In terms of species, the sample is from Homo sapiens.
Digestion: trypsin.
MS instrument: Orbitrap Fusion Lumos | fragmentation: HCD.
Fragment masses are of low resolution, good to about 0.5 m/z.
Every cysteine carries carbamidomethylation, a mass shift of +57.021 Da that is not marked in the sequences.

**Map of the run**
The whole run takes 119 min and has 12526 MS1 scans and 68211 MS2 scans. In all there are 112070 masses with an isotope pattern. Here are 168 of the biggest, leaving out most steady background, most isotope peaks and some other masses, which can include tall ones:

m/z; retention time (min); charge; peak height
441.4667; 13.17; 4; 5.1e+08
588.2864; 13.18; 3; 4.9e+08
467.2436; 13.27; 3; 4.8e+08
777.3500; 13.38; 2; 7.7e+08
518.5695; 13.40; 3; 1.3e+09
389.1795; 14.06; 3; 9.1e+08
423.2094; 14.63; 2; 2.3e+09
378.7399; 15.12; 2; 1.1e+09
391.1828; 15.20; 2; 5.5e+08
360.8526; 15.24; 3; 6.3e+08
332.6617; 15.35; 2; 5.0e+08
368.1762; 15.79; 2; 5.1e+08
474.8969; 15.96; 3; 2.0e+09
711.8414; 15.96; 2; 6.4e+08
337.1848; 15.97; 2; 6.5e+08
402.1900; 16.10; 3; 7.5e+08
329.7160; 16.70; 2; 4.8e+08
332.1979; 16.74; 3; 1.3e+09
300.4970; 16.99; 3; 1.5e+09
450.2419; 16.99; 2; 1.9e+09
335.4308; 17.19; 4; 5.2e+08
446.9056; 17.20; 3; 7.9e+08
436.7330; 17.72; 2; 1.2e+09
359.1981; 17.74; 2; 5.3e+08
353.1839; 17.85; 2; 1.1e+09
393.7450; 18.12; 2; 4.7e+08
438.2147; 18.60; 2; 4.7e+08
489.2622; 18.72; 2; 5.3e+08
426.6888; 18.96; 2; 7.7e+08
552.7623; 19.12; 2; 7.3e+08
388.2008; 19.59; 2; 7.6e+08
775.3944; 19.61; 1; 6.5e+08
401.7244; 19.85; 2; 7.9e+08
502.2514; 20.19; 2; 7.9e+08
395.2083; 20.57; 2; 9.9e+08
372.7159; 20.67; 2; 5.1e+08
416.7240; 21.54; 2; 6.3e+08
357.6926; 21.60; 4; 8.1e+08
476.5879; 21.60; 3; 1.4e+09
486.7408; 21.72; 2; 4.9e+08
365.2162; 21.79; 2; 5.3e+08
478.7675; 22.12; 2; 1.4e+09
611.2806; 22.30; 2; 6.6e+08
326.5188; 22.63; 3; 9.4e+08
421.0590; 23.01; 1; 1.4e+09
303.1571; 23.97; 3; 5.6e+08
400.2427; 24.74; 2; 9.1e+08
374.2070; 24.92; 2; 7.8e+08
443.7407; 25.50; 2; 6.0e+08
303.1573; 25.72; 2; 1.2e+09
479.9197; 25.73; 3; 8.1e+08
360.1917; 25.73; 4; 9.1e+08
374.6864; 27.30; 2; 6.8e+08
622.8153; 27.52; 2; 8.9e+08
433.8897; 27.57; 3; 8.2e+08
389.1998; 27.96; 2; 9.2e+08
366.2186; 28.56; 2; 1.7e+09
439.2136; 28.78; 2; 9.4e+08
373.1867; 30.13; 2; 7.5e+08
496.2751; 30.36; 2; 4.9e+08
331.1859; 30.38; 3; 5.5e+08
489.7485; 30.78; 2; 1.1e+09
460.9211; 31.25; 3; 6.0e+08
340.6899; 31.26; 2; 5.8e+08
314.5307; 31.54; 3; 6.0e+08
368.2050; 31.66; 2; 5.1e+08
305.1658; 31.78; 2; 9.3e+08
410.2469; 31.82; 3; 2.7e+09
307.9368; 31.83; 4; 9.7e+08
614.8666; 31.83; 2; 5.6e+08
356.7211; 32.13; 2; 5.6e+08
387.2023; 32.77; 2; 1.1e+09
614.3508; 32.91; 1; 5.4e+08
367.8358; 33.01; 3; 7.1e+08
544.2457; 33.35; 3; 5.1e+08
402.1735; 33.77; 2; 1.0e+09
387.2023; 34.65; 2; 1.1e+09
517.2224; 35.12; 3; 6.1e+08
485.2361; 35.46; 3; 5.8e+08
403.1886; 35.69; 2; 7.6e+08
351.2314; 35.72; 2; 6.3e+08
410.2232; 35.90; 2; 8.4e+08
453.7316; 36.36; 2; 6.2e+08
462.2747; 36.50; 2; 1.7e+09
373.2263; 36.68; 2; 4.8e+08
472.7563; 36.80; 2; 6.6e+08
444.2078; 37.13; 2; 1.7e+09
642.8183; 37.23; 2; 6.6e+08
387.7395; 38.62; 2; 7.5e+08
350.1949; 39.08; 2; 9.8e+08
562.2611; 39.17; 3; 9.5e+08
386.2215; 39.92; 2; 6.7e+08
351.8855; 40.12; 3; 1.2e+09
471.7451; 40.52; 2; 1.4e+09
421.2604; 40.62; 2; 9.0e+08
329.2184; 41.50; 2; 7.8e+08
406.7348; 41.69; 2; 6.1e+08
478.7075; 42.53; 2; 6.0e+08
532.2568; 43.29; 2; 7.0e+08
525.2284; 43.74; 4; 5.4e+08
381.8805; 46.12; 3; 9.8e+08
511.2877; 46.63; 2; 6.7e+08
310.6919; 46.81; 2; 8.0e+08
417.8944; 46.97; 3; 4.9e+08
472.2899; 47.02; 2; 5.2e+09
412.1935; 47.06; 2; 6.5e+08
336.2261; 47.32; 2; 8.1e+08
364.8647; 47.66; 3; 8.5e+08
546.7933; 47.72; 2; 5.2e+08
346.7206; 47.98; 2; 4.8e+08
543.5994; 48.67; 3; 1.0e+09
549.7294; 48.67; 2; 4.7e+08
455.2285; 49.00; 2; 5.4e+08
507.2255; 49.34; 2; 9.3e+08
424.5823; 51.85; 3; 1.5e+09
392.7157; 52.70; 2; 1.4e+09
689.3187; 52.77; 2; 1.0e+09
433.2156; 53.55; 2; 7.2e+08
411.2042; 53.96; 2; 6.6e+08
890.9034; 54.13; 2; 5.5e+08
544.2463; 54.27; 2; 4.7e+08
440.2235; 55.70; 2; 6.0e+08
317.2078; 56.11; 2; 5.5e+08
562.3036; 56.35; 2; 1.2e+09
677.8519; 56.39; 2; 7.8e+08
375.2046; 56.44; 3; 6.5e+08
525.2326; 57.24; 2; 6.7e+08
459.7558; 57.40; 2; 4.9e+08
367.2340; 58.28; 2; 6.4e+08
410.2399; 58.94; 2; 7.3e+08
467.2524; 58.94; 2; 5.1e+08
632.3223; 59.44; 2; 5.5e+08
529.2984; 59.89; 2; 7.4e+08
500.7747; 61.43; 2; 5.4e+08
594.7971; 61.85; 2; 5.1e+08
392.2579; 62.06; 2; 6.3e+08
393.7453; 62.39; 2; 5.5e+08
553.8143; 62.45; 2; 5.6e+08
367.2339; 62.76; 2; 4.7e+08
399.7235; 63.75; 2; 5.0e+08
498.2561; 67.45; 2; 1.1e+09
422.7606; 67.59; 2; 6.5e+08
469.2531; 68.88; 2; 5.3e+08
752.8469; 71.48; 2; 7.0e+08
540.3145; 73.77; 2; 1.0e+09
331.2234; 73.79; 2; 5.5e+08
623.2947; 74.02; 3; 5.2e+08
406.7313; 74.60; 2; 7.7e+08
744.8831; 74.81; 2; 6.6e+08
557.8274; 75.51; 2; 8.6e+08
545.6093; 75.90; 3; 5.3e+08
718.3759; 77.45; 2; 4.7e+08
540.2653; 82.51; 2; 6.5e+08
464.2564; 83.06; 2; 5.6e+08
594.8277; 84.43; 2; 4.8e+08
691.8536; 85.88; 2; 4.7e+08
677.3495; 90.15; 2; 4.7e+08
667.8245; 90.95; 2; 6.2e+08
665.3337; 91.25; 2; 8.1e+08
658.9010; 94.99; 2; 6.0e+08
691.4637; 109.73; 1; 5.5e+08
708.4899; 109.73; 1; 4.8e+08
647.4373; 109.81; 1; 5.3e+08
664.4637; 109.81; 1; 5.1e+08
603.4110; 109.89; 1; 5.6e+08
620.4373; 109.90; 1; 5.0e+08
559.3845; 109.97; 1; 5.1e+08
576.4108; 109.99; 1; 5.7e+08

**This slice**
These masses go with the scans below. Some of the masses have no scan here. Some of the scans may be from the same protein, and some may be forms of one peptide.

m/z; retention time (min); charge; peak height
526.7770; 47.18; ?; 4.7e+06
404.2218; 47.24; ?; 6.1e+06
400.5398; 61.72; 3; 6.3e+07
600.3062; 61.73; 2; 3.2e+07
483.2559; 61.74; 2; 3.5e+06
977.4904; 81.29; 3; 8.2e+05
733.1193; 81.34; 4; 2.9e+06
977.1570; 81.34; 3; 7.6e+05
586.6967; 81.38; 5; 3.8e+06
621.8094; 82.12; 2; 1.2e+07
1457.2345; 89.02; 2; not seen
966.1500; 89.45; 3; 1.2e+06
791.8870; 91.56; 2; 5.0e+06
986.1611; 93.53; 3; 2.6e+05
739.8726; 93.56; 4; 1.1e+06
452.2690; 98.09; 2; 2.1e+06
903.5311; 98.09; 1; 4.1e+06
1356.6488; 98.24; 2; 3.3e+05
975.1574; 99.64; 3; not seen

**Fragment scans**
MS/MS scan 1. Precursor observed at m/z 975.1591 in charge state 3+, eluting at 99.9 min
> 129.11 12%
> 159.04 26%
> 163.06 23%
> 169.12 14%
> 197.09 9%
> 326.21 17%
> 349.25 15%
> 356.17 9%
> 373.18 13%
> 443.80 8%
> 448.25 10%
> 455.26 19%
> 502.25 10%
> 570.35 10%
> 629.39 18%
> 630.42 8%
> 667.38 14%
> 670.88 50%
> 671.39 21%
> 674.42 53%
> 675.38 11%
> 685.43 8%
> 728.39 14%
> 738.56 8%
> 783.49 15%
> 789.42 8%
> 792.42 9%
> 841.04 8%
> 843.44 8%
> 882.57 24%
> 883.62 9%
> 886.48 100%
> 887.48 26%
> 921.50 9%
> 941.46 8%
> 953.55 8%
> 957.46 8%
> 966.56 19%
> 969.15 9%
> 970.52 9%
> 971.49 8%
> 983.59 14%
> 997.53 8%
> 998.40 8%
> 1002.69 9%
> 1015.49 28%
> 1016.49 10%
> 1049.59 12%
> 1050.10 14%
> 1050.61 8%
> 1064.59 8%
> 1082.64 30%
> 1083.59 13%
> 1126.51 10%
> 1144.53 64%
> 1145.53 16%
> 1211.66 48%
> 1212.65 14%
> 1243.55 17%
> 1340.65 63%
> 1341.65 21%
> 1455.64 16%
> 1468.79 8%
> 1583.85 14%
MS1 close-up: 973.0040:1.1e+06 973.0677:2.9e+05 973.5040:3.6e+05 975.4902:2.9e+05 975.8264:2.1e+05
Annotation:
y3 +MAK: 349.25
y4 +V: 448.25
y6 +PE: 674.42
y7 +D: 789.42
y8 +P: 886.48
y8(2+): 443.80
y9 +E: 1015.49
y10 +E: 1144.53
y11 +V: 1243.55
y12 +P: 1340.65
y12(2+): 670.88
y13 +D: 1455.64
y13(2+): 728.39
y16(2+) +EWA: 921.50
b5: 570.35
b7 +NV: 783.49
b8 +V: 882.57
b9 +T: 983.59
b10 +V: 1082.64
b11 +E: 1211.66
b13 +WA: 1468.79
b14 +D: 1583.85
b14(2+): 792.42
b15(2+) +P: 841.04
y1-H2O: 129.11
y9-H2O: 997.53
y10-H2O: 1126.51
b6-NH3: 667.38
b9-NH3: 966.56
b10-H2O: 1064.59
parent-H2O(3+): 969.15
immonium W: 159.04
y6 M+1: 675.38
b8 M+1: 883.62
y8 M+1: 887.48
y9 M+1: 1016.49
b10 M+1: 1083.59
y10 M+1: 1145.53
b11 M+1: 1212.65
y12 M+1: 1341.65
Assignment: VKVWGNVVTVEWADPVEEPDPEVMAK
Posterior probability: 99%

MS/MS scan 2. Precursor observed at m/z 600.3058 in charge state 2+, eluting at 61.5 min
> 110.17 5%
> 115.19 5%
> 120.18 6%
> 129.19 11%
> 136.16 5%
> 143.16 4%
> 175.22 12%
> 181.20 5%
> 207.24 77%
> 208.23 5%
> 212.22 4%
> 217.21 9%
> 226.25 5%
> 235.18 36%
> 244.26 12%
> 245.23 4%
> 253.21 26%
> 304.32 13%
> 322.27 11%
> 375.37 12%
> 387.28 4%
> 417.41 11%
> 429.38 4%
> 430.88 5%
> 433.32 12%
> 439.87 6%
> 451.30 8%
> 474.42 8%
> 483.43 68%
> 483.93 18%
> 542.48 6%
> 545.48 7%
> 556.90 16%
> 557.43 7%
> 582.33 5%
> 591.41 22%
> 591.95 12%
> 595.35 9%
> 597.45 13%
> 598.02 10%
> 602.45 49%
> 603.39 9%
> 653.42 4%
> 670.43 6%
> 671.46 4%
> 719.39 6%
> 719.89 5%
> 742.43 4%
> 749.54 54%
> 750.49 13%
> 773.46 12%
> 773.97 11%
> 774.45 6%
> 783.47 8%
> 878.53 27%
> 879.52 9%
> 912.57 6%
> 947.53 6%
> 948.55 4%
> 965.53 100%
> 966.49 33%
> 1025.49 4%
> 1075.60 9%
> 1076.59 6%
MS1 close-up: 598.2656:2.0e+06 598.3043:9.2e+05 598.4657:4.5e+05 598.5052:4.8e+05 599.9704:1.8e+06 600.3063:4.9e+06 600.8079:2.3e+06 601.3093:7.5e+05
Annotation:
y1 +R: 175.22
y3 +LE: 417.41
y4 +K: 545.48
y5 +G: 602.45
y6 +F: 749.54
y6(2+): 375.37
y7 +E: 878.53
y8 +S: 965.53
y8(2+): 483.43
y9(2+) +F: 556.90
b2 +SF: 235.18
b3 +S: 322.27
b4 +E: 451.30
b7 +FGK: 783.47
b9 +LE: 1025.49
y8-H2O: 947.53
y8-H2O(2+): 474.42
b2-H2O: 217.21
b4-H2O: 433.32
a2: 207.24
y2 or b3-H2O: 304.32
parent-H2O(2+): 591.41
immonium F: 120.18
y5 M+1: 603.39
y6 M+1: 750.49
y8 M+1: 966.49
Assignment: SFSEFGKLER
Posterior probability: 99%

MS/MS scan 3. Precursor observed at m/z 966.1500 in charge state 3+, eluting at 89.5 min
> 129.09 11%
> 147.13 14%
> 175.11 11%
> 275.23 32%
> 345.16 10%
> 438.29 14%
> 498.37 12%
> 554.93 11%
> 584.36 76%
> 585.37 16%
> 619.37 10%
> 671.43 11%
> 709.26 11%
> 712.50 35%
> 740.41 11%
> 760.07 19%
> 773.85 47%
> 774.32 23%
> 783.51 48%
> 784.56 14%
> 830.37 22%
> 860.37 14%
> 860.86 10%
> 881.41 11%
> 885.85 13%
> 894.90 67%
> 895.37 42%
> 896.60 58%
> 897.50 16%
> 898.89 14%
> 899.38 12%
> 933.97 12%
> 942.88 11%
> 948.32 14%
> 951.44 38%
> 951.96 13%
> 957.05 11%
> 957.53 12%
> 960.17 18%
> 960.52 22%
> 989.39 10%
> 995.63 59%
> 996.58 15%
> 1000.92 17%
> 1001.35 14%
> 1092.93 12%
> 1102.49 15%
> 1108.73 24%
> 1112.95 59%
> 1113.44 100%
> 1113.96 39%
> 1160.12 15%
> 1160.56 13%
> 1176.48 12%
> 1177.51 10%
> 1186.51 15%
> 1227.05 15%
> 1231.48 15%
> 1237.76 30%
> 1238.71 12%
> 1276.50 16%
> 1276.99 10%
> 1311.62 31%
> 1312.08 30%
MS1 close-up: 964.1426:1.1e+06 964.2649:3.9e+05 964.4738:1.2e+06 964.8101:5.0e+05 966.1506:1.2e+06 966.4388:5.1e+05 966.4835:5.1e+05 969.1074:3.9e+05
Annotation:
y1 +K: 147.13
y2 +K: 275.23
y5 +PPD: 584.36
y6 +K: 712.50
y7 +A: 783.51
y8 +L: 896.60
y9 +V: 995.63
y9(2+): 498.37
y10 +I: 1108.73
y10(2+): 554.93
y11 +E: 1237.76
y11(2+): 619.37
y13(2+) +EI: 740.41
y21(2+): 1160.12
y24(3+) +DEM: 898.89
b8: 860.37
b9 +E: 989.39
b10 +I: 1102.49
b11 +E: 1231.48
b13(2+) +GE: 709.26
b14(2+) +E: 773.85
b15(2+) +I: 830.37
b16(2+) +E: 894.90
b17(2+) +I: 951.44
b18(2+) +V: 1000.92
b20(2+) +LA: 1092.93
b24(2+): 1311.62
y1-H2O: 129.09
b16-H2O(2+): 885.85
a2: 175.11
parent-H2O(3+): 960.52
y5 M+1: 585.37
y7 M+1: 784.56
y8 M+1: 897.50
y9 M+1: 996.58
y11 M+1: 1238.71
Assignment: AMDEMN(-17.03)GKEIEGEEIEIVLAKPPDKK
Posterior probability: 70%

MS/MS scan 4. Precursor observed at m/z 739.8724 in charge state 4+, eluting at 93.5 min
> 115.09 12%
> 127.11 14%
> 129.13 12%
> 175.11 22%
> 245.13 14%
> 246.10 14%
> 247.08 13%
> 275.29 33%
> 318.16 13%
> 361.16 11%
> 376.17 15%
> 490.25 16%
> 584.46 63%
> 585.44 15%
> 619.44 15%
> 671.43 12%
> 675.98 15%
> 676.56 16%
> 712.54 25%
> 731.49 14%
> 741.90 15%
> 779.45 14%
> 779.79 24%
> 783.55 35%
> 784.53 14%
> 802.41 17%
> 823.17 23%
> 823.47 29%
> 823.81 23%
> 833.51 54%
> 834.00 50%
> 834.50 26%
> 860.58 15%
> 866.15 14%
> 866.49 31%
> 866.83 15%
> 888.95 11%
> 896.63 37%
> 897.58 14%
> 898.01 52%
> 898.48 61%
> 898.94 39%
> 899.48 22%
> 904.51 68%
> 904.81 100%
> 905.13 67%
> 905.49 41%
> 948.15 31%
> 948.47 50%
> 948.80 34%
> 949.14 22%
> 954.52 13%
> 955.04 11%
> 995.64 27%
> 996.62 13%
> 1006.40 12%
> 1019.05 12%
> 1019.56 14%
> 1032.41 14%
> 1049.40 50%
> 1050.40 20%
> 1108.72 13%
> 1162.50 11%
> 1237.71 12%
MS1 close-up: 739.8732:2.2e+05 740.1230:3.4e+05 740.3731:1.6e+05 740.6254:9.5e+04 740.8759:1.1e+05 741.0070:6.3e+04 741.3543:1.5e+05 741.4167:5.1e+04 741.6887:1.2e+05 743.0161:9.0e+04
Annotation:
y2 +KK: 275.29
y5 +PPD: 584.46
y6 +K: 712.54
y7 +A: 783.55
y8 +L: 896.63
y9 +V: 995.64
y10 +I: 1108.72
y11 +E: 1237.71
y11(2+): 619.44
y12(2+) +I: 675.98
y15(2+) +GEE: 833.51
y16(2+) +E: 898.48
y17(2+) +I: 954.52
y18(2+) +E: 1019.05
y21(3+) +NGK: 779.79
y23(3+) +EM: 866.49
y24(3+) +D: 904.81
y25(3+) +M: 948.47
b1 +(+43.01)-A: 115.09
b3 +MD: 361.16
b4 +E: 490.25
b9: 1049.40
b10 +I: 1162.50
b15(2+): 860.58
y1-H2O: 129.13
b9-NH3: 1032.41
y5 M+1: 585.44
y7 M+1: 784.53
y8 M+1: 897.58
y9 M+1: 996.62
b9 M+1: 1050.40
Assignment: (+43.01)-AMDEMNGKEIEGEEIEIVLAKPPDKK
Posterior probability: 50%

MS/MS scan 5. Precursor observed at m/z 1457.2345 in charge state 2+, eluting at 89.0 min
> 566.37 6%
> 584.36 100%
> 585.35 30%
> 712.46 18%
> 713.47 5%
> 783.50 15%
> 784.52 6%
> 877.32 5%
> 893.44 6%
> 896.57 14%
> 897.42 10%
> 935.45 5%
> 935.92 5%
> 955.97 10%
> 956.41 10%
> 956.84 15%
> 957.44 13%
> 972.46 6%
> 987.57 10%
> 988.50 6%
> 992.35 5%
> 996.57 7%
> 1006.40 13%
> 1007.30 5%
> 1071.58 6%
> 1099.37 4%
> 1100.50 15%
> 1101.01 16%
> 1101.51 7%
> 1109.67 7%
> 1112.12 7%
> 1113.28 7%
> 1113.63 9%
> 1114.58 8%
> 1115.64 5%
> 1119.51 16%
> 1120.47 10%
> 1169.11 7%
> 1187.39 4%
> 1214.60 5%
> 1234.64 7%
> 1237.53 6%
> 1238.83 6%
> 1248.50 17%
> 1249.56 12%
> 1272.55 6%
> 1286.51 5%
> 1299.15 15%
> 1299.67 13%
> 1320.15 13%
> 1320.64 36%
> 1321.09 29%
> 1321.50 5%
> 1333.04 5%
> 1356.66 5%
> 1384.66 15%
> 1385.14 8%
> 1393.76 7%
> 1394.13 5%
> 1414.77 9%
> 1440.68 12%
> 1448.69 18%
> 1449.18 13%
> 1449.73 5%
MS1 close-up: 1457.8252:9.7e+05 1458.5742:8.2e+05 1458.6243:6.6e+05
Annotation:
y5: 584.36
y6 +K: 712.46
y7 +A: 783.50
y8 +L: 896.57
y23(2+): 1299.15
b8: 877.32
b9 +E: 1006.40
b10 +I: 1119.51
b11 +E: 1248.50
b24(2+): 1320.15
y5-H2O: 566.37
y5 M+1: 585.35
y6 M+1: 713.47
y7 M+1: 784.52
y8 M+1: 897.42
b9 M+1: 1007.30
b10 M+1: 1120.47
b11 M+1: 1249.56
Assignment: AMDEMNGKEIEGEEIEIVLAKPPDKK
Posterior probability: 99%

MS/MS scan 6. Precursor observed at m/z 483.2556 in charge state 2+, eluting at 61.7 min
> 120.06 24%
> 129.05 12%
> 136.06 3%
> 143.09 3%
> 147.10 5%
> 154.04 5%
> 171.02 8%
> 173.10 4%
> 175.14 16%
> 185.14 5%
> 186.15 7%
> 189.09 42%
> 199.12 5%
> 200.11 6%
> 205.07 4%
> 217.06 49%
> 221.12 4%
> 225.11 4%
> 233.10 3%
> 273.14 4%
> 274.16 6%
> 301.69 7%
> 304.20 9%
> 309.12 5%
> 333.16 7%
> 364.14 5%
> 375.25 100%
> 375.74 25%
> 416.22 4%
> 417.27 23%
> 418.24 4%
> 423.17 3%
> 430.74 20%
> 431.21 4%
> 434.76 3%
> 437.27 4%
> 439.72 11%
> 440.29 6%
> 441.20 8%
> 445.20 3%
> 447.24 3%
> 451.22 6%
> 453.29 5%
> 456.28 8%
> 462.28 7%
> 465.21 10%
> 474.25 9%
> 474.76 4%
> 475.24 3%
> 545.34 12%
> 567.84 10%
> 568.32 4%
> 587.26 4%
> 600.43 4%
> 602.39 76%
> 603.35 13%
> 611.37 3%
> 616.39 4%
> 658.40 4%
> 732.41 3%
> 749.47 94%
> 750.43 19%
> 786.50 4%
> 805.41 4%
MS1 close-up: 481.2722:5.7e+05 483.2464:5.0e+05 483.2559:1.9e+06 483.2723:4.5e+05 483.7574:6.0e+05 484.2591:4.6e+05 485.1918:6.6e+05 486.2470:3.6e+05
Against scan 2, this peptide measures about 234.10 Da lighter. The two peak together, so the shorter may have broken off the longer in the ion source. Shared peaks include scan 2's y1, y3, y4, y5, y6 and y6(2+). Shifted by that mass, divided by the ion's charge: scan 2's b4 to 217.06 (b2 here), y9(2+) to 439.72 (y7(2+) here).
Annotation:
y1 +R: 175.14
y2 +E: 304.20
y3 +L: 417.27
y4 +K: 545.34
y5 +G: 602.39
y6 +F: 749.47
y6(2+): 375.25
y7(2+) +E: 439.72
b2 +SE: 217.06
b3 +F: 364.14
y6-NH3: 732.41
y7-H2O(2+): 430.74
b2-H2O: 199.12
a2: 189.09
parent-H2O(2+): 474.25
immonium F: 120.06
y3 M+1: 418.24
y5 M+1: 603.35
y6 M+1: 750.43
Assignment: SEFGKLER
Posterior probability: 99%

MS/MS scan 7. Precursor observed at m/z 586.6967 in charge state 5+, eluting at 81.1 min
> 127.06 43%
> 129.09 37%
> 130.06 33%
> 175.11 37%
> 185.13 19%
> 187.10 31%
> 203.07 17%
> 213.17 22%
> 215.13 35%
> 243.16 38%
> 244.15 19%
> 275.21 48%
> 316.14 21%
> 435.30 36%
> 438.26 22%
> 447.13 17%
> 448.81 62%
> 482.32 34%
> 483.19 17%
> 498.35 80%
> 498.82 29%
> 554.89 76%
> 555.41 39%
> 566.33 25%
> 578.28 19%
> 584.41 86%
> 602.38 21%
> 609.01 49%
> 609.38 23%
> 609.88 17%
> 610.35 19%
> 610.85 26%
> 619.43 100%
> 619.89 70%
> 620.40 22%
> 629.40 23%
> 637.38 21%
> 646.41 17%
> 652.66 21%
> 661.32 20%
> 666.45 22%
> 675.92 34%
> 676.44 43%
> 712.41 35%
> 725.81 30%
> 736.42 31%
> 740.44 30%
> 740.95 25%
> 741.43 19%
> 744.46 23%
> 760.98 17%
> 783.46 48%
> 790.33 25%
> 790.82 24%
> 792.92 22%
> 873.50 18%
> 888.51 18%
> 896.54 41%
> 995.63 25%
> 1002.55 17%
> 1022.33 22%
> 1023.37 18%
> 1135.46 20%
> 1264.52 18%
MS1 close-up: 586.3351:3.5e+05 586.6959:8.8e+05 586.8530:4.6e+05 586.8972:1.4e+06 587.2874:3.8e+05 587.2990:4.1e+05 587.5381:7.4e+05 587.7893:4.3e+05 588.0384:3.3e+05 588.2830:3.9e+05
Compared with scan 5, this peptide measures about 15.99 Da heavier. Shared peaks include scan 5's y5, y6, y7 and y8. Shifted by that mass: that scan's b9 to 1022.33, b10 to 1135.46, b11 to 1264.52.
Annotation:
y2 +KK: 275.21
y5 +PPD: 584.41
y6 +K: 712.41
y7 +A: 783.46
y8 +L: 896.54
y8(2+): 448.81
y9 +V: 995.63
y9(2+): 498.35
y10(2+) +I: 554.89
y11(2+) +E: 619.43
y12(2+) +I: 675.92
y13(2+) +E: 740.44
b2 +AM: 203.07
b4 +DE: 447.13
b9: 1022.33
b10 +I: 1135.46
b11 +E: 1264.52
b12(2+) +G: 661.32
b13(2+) +E: 725.81
b14(2+) +E: 790.33
y1-H2O: 129.09
y5-H2O: 566.33
b2-H2O: 185.13
a2: 175.11
b9 M+1: 1023.37
Assignment: AMDEM(+15.99)NGKEIEGEEIEIVLAKPPDKK
Posterior probability: 95%

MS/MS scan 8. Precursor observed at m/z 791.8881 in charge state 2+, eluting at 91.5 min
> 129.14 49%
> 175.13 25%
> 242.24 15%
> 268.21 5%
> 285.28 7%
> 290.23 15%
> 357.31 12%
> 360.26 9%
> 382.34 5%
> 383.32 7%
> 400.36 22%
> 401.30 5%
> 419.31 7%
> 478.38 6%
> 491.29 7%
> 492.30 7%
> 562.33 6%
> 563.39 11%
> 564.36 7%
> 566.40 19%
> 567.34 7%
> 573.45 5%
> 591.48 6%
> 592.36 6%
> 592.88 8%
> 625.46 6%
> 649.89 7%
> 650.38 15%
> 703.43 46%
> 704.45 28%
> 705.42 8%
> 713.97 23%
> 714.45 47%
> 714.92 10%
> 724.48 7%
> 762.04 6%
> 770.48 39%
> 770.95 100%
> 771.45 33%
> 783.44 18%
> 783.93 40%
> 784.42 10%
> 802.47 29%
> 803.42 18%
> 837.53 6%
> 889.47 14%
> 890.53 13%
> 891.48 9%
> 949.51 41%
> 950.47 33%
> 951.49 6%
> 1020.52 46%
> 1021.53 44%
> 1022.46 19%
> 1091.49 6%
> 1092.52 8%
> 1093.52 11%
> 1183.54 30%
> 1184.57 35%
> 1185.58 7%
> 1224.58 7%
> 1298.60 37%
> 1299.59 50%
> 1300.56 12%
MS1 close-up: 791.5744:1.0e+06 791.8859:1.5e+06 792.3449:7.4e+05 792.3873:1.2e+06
Annotation:
y1 +R: 175.13
y2 +D: 290.23
y3 +E: 419.31
y4 +F: 566.40
y5 +H: 703.43
y6 +V: 802.47
y7 +F: 949.51
y8 +A: 1020.52
y9 +Y: 1183.54
y9(2+): 592.36
y10 +D: 1298.60
y10(2+): 649.89
y11(2+) +K: 713.97
b2 +(+43.01)-LK: 285.28
b3 +D: 400.36
b4 +Y: 563.39
b2-NH3: 268.21
b3-H2O: 382.34
b3-NH3: 383.32
a1: 129.14
y4 M+1: 567.34
y6 M+1: 803.42
Assignment: (+43.01)-LKDYAFVHFEDR
Posterior probability: 80%

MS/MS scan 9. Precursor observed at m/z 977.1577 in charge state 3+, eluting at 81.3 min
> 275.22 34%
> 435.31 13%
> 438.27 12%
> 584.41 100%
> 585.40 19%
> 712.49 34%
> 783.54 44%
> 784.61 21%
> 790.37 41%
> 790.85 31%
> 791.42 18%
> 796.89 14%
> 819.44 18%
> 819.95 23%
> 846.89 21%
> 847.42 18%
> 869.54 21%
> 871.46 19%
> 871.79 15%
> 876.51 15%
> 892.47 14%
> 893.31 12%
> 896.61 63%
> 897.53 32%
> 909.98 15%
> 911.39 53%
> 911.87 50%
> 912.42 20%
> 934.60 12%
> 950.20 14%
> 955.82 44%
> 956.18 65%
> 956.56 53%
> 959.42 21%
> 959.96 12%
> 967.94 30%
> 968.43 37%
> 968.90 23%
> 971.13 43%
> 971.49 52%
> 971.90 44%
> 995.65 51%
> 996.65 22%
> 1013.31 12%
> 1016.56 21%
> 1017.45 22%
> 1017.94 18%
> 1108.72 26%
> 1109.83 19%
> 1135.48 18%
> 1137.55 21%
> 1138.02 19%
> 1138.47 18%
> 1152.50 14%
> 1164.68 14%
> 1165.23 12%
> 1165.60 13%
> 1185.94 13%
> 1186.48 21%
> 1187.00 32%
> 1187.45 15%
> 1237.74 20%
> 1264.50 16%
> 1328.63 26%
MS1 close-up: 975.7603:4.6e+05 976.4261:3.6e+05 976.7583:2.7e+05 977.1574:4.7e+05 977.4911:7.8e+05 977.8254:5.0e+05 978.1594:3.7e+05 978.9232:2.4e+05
The same neutral mass as scan 7, at another charge and at about the same time. Shared peaks include that scan's b11, b14(2+), y2, y5, y6, y7, y8 and y9.
Annotation:
y2 +KK: 275.22
y5 +PPD: 584.41
y6 +K: 712.49
y7 +A: 783.54
y8 +L: 896.61
y9 +V: 995.65
y10 +I: 1108.72
y11 +E: 1237.74
y23(3+): 871.79
y24(3+) +D: 909.98
b10: 1135.48
b11 +E: 1264.50
b14(2+) +GEE: 790.37
b15(2+) +I: 846.89
b16(2+) +E: 911.39
b17(2+) +I: 967.94
b18(2+) +V: 1017.45
b24(2+): 1328.63
b21-H2O(2+): 1164.68
parent-H2O(3+): 971.49
y5 M+1: 585.40
y7 M+1: 784.61
y8 M+1: 897.53
y9 M+1: 996.65
Assignment: AMDEM(+15.99)NGKEIEGEEIEIVLAKPPDKK
Posterior probability: 55%
Other contenders: AM(+15.99)DEMNGKEIEGEEIEIVLAKPPDKK, probability 35%

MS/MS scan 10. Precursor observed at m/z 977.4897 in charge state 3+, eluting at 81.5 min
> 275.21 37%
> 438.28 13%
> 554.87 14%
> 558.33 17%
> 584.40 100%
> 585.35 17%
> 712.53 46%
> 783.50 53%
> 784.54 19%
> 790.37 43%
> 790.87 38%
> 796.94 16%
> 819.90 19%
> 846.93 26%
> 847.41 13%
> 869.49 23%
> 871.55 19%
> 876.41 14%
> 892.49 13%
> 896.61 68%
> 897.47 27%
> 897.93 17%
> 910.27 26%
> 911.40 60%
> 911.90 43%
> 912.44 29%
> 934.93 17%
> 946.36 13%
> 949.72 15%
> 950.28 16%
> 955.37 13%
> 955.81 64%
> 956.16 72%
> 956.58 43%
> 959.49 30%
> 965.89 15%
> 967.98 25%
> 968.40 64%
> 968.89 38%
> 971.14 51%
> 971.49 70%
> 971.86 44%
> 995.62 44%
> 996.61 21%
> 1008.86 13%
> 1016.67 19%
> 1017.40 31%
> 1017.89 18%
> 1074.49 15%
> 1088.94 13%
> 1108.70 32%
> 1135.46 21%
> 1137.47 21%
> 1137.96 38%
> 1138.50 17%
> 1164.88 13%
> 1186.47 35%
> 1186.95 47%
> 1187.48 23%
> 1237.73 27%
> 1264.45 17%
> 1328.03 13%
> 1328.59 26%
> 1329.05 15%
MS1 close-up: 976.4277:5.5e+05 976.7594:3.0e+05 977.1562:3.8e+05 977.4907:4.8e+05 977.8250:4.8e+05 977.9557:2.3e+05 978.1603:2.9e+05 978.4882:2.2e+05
Annotation:
y2 +KK: 275.21
y5 +PPD: 584.40
y6 +K: 712.53
y7 +A: 783.50
y8 +L: 896.61
y9 +V: 995.62
y10 +I: 1108.70
y10(2+): 554.87
y11 +E: 1237.73
y16(2+): 897.93
y23(3+): 871.55
b10: 1135.46
b11 +E: 1264.45
b14(2+) +GEE: 790.37
b15(2+) +I: 846.93
b16(2+) +E: 911.40
b17(2+) +I: 968.40
b18(2+) +V: 1017.40
b24(2+): 1328.59
b8-NH3: 876.41
parent-H2O(3+): 971.49
y5 M+1: 585.35
y7 M+1: 784.54
y8 M+1: 897.47
y9 M+1: 996.61
Assignment: AMDEM(+15.99)NGKEIEGEEIEIVLAKPPDKK selected as M+1
Posterior probability: 50%
Other contenders: AM(+15.99)DEMNGKEIEGEEIEIVLAKPPDKK selected as M+1, probability 35%

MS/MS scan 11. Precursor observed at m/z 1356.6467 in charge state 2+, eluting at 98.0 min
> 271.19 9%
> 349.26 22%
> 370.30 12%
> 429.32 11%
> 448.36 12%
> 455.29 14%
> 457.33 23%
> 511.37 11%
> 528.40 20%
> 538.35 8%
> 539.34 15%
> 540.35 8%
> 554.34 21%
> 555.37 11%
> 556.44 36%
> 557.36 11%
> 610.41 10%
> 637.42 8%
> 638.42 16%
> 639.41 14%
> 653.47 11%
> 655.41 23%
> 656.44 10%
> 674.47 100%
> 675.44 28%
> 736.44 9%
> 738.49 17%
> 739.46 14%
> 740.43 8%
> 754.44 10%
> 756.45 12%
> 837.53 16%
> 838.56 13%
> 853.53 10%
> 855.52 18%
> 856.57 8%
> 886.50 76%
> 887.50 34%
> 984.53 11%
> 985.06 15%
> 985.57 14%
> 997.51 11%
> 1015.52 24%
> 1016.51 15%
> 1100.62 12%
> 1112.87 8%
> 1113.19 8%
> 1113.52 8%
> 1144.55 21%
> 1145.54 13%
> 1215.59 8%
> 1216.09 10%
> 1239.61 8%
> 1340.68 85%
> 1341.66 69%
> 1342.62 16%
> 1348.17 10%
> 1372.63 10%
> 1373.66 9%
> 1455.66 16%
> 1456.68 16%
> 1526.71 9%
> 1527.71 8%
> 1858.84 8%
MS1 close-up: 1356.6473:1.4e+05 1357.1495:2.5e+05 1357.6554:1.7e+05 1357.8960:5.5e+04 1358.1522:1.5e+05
Relative to scan 1, this peptide measures about 211.18 Da lighter. Shared peaks include that scan's y3, y4, y6, y8, y9, y10, y12 and y13. Shifted by that mass: that scan's b14 to 1372.63 (b12 here).
Annotation:
y3 +MAK: 349.26
y4 +V: 448.36
y6 +PE: 674.47
y8 +PD: 886.50
y9 +E: 1015.52
y10 +E: 1144.55
y12 +PV: 1340.68
y13 +D: 1455.66
y14 +A: 1526.71
b4: 457.33
b5 +V: 556.44
b6 +V: 655.41
b7 +T: 756.45
b8 +V: 855.52
b9 +E: 984.53
b12 +W(+15.99)AD: 1372.63
y9-H2O: 997.51
b5-H2O: 538.35
b5-NH3: 539.34
b6-H2O: 637.42
b6-NH3: 638.42
b7-H2O: 738.49
b8-H2O: 837.53
b11-H2O: 1239.61
a4: 429.32
a5: 528.40
b5 M+1: 557.36
y6 M+1: 675.44
b8 M+1: 856.57
y8 M+1: 887.50
y9 M+1: 1016.51
y10 M+1: 1145.54
y12 M+1: 1341.66
b12 M+1: 1373.66
y13 M+1: 1456.68
y14 M+1: 1527.71
Assignment: VWGNVVTVEW(+15.99)ADPVEEPDPEVMAK
Posterior probability: 75%

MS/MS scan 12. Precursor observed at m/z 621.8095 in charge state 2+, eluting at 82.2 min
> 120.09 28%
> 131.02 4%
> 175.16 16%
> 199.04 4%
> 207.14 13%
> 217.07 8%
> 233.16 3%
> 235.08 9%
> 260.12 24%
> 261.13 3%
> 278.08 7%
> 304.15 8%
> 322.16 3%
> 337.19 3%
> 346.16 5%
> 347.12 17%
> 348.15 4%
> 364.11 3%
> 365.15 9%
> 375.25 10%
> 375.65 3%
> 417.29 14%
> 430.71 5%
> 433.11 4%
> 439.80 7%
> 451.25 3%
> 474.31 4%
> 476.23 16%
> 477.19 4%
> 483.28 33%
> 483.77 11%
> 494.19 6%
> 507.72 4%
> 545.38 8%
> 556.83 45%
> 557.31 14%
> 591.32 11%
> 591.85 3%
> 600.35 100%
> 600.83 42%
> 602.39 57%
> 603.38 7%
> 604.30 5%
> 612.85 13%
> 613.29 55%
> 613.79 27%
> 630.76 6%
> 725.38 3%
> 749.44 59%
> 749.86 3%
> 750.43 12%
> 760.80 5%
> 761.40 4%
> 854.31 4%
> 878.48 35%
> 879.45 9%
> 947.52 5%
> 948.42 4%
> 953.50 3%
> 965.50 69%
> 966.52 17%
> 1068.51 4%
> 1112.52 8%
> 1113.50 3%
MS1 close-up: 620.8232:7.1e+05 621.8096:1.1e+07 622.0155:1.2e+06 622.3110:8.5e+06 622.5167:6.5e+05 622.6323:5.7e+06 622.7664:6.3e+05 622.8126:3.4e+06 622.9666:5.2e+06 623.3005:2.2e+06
Against scan 2, the neutral mass is about 43.01 Da heavier. Recurring here: that scan's y4, y5, y6, y6(2+), y7, y8, y8(2+) and y9(2+). Moved by the same mass: scan 2's b2 to 278.08, b3 to 365.15, b4 to 494.19, b9 to 1068.51.
Annotation:
y1 +R: 175.16
y2 +E: 304.15
y3 +L: 417.29
y4 +K: 545.38
y5 +G: 602.39
y6 +F: 749.44
y6(2+): 375.25
y7 +E: 878.48
y7(2+): 439.80
y8 +S: 965.50
y8(2+): 483.28
y9 +F: 1112.52
y9(2+): 556.83
b1 +(+43.01)-S: 131.02
b2 +F: 278.08
b3 +S: 365.15
b4 +E: 494.19
b9: 1068.51
y8-H2O: 947.52
y8-H2O(2+): 474.31
b2-H2O: 260.12
b3-H2O: 347.12
b4-H2O: 476.23
a3: 337.19
parent-H2O(2+): 612.85
parent-NH3(2+): 613.79
immonium F: 120.09
y5 M+1: 603.38
y7 M+1: 879.45
y8 M+1: 966.52
y9 M+1: 1113.50
Assignment: (+43.01)-SFSEFGKLER
Posterior probability: 85%

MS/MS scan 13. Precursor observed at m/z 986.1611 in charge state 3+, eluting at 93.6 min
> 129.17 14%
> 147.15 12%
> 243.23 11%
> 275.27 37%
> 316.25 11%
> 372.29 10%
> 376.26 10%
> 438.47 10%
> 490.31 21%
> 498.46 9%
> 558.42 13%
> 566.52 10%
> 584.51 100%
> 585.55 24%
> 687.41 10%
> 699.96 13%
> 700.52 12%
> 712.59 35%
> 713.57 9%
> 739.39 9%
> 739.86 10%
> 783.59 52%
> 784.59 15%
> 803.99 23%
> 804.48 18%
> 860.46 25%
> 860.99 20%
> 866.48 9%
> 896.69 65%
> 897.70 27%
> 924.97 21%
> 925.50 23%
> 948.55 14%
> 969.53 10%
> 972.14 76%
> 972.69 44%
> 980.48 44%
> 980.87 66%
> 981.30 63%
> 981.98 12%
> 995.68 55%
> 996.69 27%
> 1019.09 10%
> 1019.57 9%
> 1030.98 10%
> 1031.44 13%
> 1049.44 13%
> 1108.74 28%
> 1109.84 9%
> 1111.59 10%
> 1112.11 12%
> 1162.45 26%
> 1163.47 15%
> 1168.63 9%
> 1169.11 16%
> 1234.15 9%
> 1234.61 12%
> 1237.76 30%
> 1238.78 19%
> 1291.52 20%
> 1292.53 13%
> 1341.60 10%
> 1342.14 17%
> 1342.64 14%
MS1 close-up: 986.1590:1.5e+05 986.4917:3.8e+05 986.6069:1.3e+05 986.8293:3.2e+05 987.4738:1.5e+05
Annotation:
y1 +K: 147.15
y2 +K: 275.27
y5 +PPD: 584.51
y6 +K: 712.59
y7 +A: 783.59
y8 +L: 896.69
y9 +V: 995.68
y9(2+): 498.46
y10 +I: 1108.74
y11 +E: 1237.76
y18(2+): 1019.09
y20(2+) +GK: 1112.11
y21(2+) +N: 1169.11
y22(2+) +M: 1234.61
y23(3+) +E: 866.48
b4: 490.31
b9: 1049.44
b10 +I: 1162.45
b11 +E: 1291.52
b13(2+) +GE: 739.39
b14(2+) +E: 803.99
b16(2+) +IE: 924.97
b17(2+) +I: 981.30
b18(2+) +V: 1030.98
b24(2+): 1341.60
y1-H2O: 129.17
y3-H2O: 372.29
b17-H2O(2+): 972.69
parent-H2O(3+): 980.48
y5 M+1: 585.55
y6 M+1: 713.57
y7 M+1: 784.59
y8 M+1: 897.70
y9 M+1: 996.69
y10 M+1: 1109.84
b10 M+1: 1163.47
y11 M+1: 1238.78
b11 M+1: 1292.53
Assignment: (+43.01)-AMDEMNGKEIEGEEIEIVLAKPPDKK
Posterior probability: 25%

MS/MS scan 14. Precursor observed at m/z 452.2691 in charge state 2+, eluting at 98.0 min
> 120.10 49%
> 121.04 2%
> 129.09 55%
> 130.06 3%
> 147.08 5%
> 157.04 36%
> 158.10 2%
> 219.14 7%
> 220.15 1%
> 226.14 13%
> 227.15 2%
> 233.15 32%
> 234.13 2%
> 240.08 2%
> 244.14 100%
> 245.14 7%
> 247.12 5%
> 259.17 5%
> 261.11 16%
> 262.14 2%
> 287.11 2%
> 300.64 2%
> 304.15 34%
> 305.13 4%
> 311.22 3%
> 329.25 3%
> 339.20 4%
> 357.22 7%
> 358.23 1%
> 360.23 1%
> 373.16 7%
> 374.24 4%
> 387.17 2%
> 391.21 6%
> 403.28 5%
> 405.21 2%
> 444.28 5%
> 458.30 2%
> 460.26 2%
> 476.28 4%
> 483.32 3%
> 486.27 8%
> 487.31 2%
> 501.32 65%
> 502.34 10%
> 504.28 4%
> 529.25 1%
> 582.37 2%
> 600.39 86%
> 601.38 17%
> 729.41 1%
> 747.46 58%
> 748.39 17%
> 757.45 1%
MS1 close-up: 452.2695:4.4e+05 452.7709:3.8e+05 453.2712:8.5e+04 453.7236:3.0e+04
Annotation:
y1 +K: 147.08
y2 +P: 244.14
y3 +I: 357.22
y4 +S: 444.28
y5 +G: 501.32
y6 +V: 600.39
y7 +F: 747.46
b1 +(+43.01)-L: 157.04
b2 +F: 304.15
b3 +V: 403.28
b4 +G: 460.26
b7 +SIP: 757.45
y2-H2O: 226.14
y3-H2O: 339.20
y5-H2O: 483.32
y6-H2O: 582.37
a1: 129.09
immonium F: 120.10
y3 M+1: 358.23
y5 M+1: 502.34
y6 M+1: 601.38
y7 M+1: 748.39
Assignment: (+43.01)-LFVGSIPK
Posterior probability: 85%

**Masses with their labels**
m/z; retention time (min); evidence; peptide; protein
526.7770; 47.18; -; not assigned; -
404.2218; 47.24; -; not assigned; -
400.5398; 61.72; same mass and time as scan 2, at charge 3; SFSEFGKLER; HNRNPR
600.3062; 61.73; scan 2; SFSEFGKLER; HNRNPR
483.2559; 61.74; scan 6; SEFGKLER; HNRNPR
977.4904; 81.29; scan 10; AMDEM(+15.99)NGKEIEGEEIEIVLAKPPDKK selected as M+1 (site uncertain); HNRNPR
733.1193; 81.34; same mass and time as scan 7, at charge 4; AMDEM(+15.99)NGKEIEGEEIEIVLAKPPDKK; HNRNPR
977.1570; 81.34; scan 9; AMDEM(+15.99)NGKEIEGEEIEIVLAKPPDKK (site uncertain); HNRNPR
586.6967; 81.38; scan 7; AMDEM(+15.99)NGKEIEGEEIEIVLAKPPDKK; HNRNPR
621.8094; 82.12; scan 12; (+43.01)-SFSEFGKLER; HNRNPR
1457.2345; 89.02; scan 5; AMDEMNGKEIEGEEIEIVLAKPPDKK; HNRNPR
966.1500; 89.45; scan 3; AMDEMN(-17.03)GKEIEGEEIEIVLAKPPDKK (uncertain); HNRNPR, if the peptide is right
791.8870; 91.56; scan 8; (+43.01)-LKDYAFVHFEDR (uncertain); HNRNPR, if the peptide is right
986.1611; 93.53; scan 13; (+43.01)-AMDEMNGKEIEGEEIEIVLAKPPDKK (only a guess); HNRNPR, if the peptide is right
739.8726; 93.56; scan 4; (+43.01)-AMDEMNGKEIEGEEIEIVLAKPPDKK (uncertain); HNRNPR, if the peptide is right
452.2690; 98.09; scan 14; (+43.01)-LFVGSIPK; HNRNPR (or a close relative)
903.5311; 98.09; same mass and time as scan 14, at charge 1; (+43.01)-LFVGSIPK; HNRNPR (or a close relative)
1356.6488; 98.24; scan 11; VWGNVVTVEW(+15.99)ADPVEEPDPEVMAK (uncertain); HNRNPR, if the peptide is right
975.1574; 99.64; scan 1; VKVWGNVVTVEWADPVEEPDPEVMAK; HNRNPR

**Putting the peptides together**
- Scans 1, 2, 5, 6, 7, 9, 10, 12 and 14: 5 peptides of Heterogeneous nuclear ribonucleoprotein R (HNRNPR, O43390). These scans cover residues 248-255, 314-339, 360-369 and 390-415 of its 633 residues. 1 of the peptides could also come from a close relative. Scans 3, 4, 8, 11 and 13 may belong here too.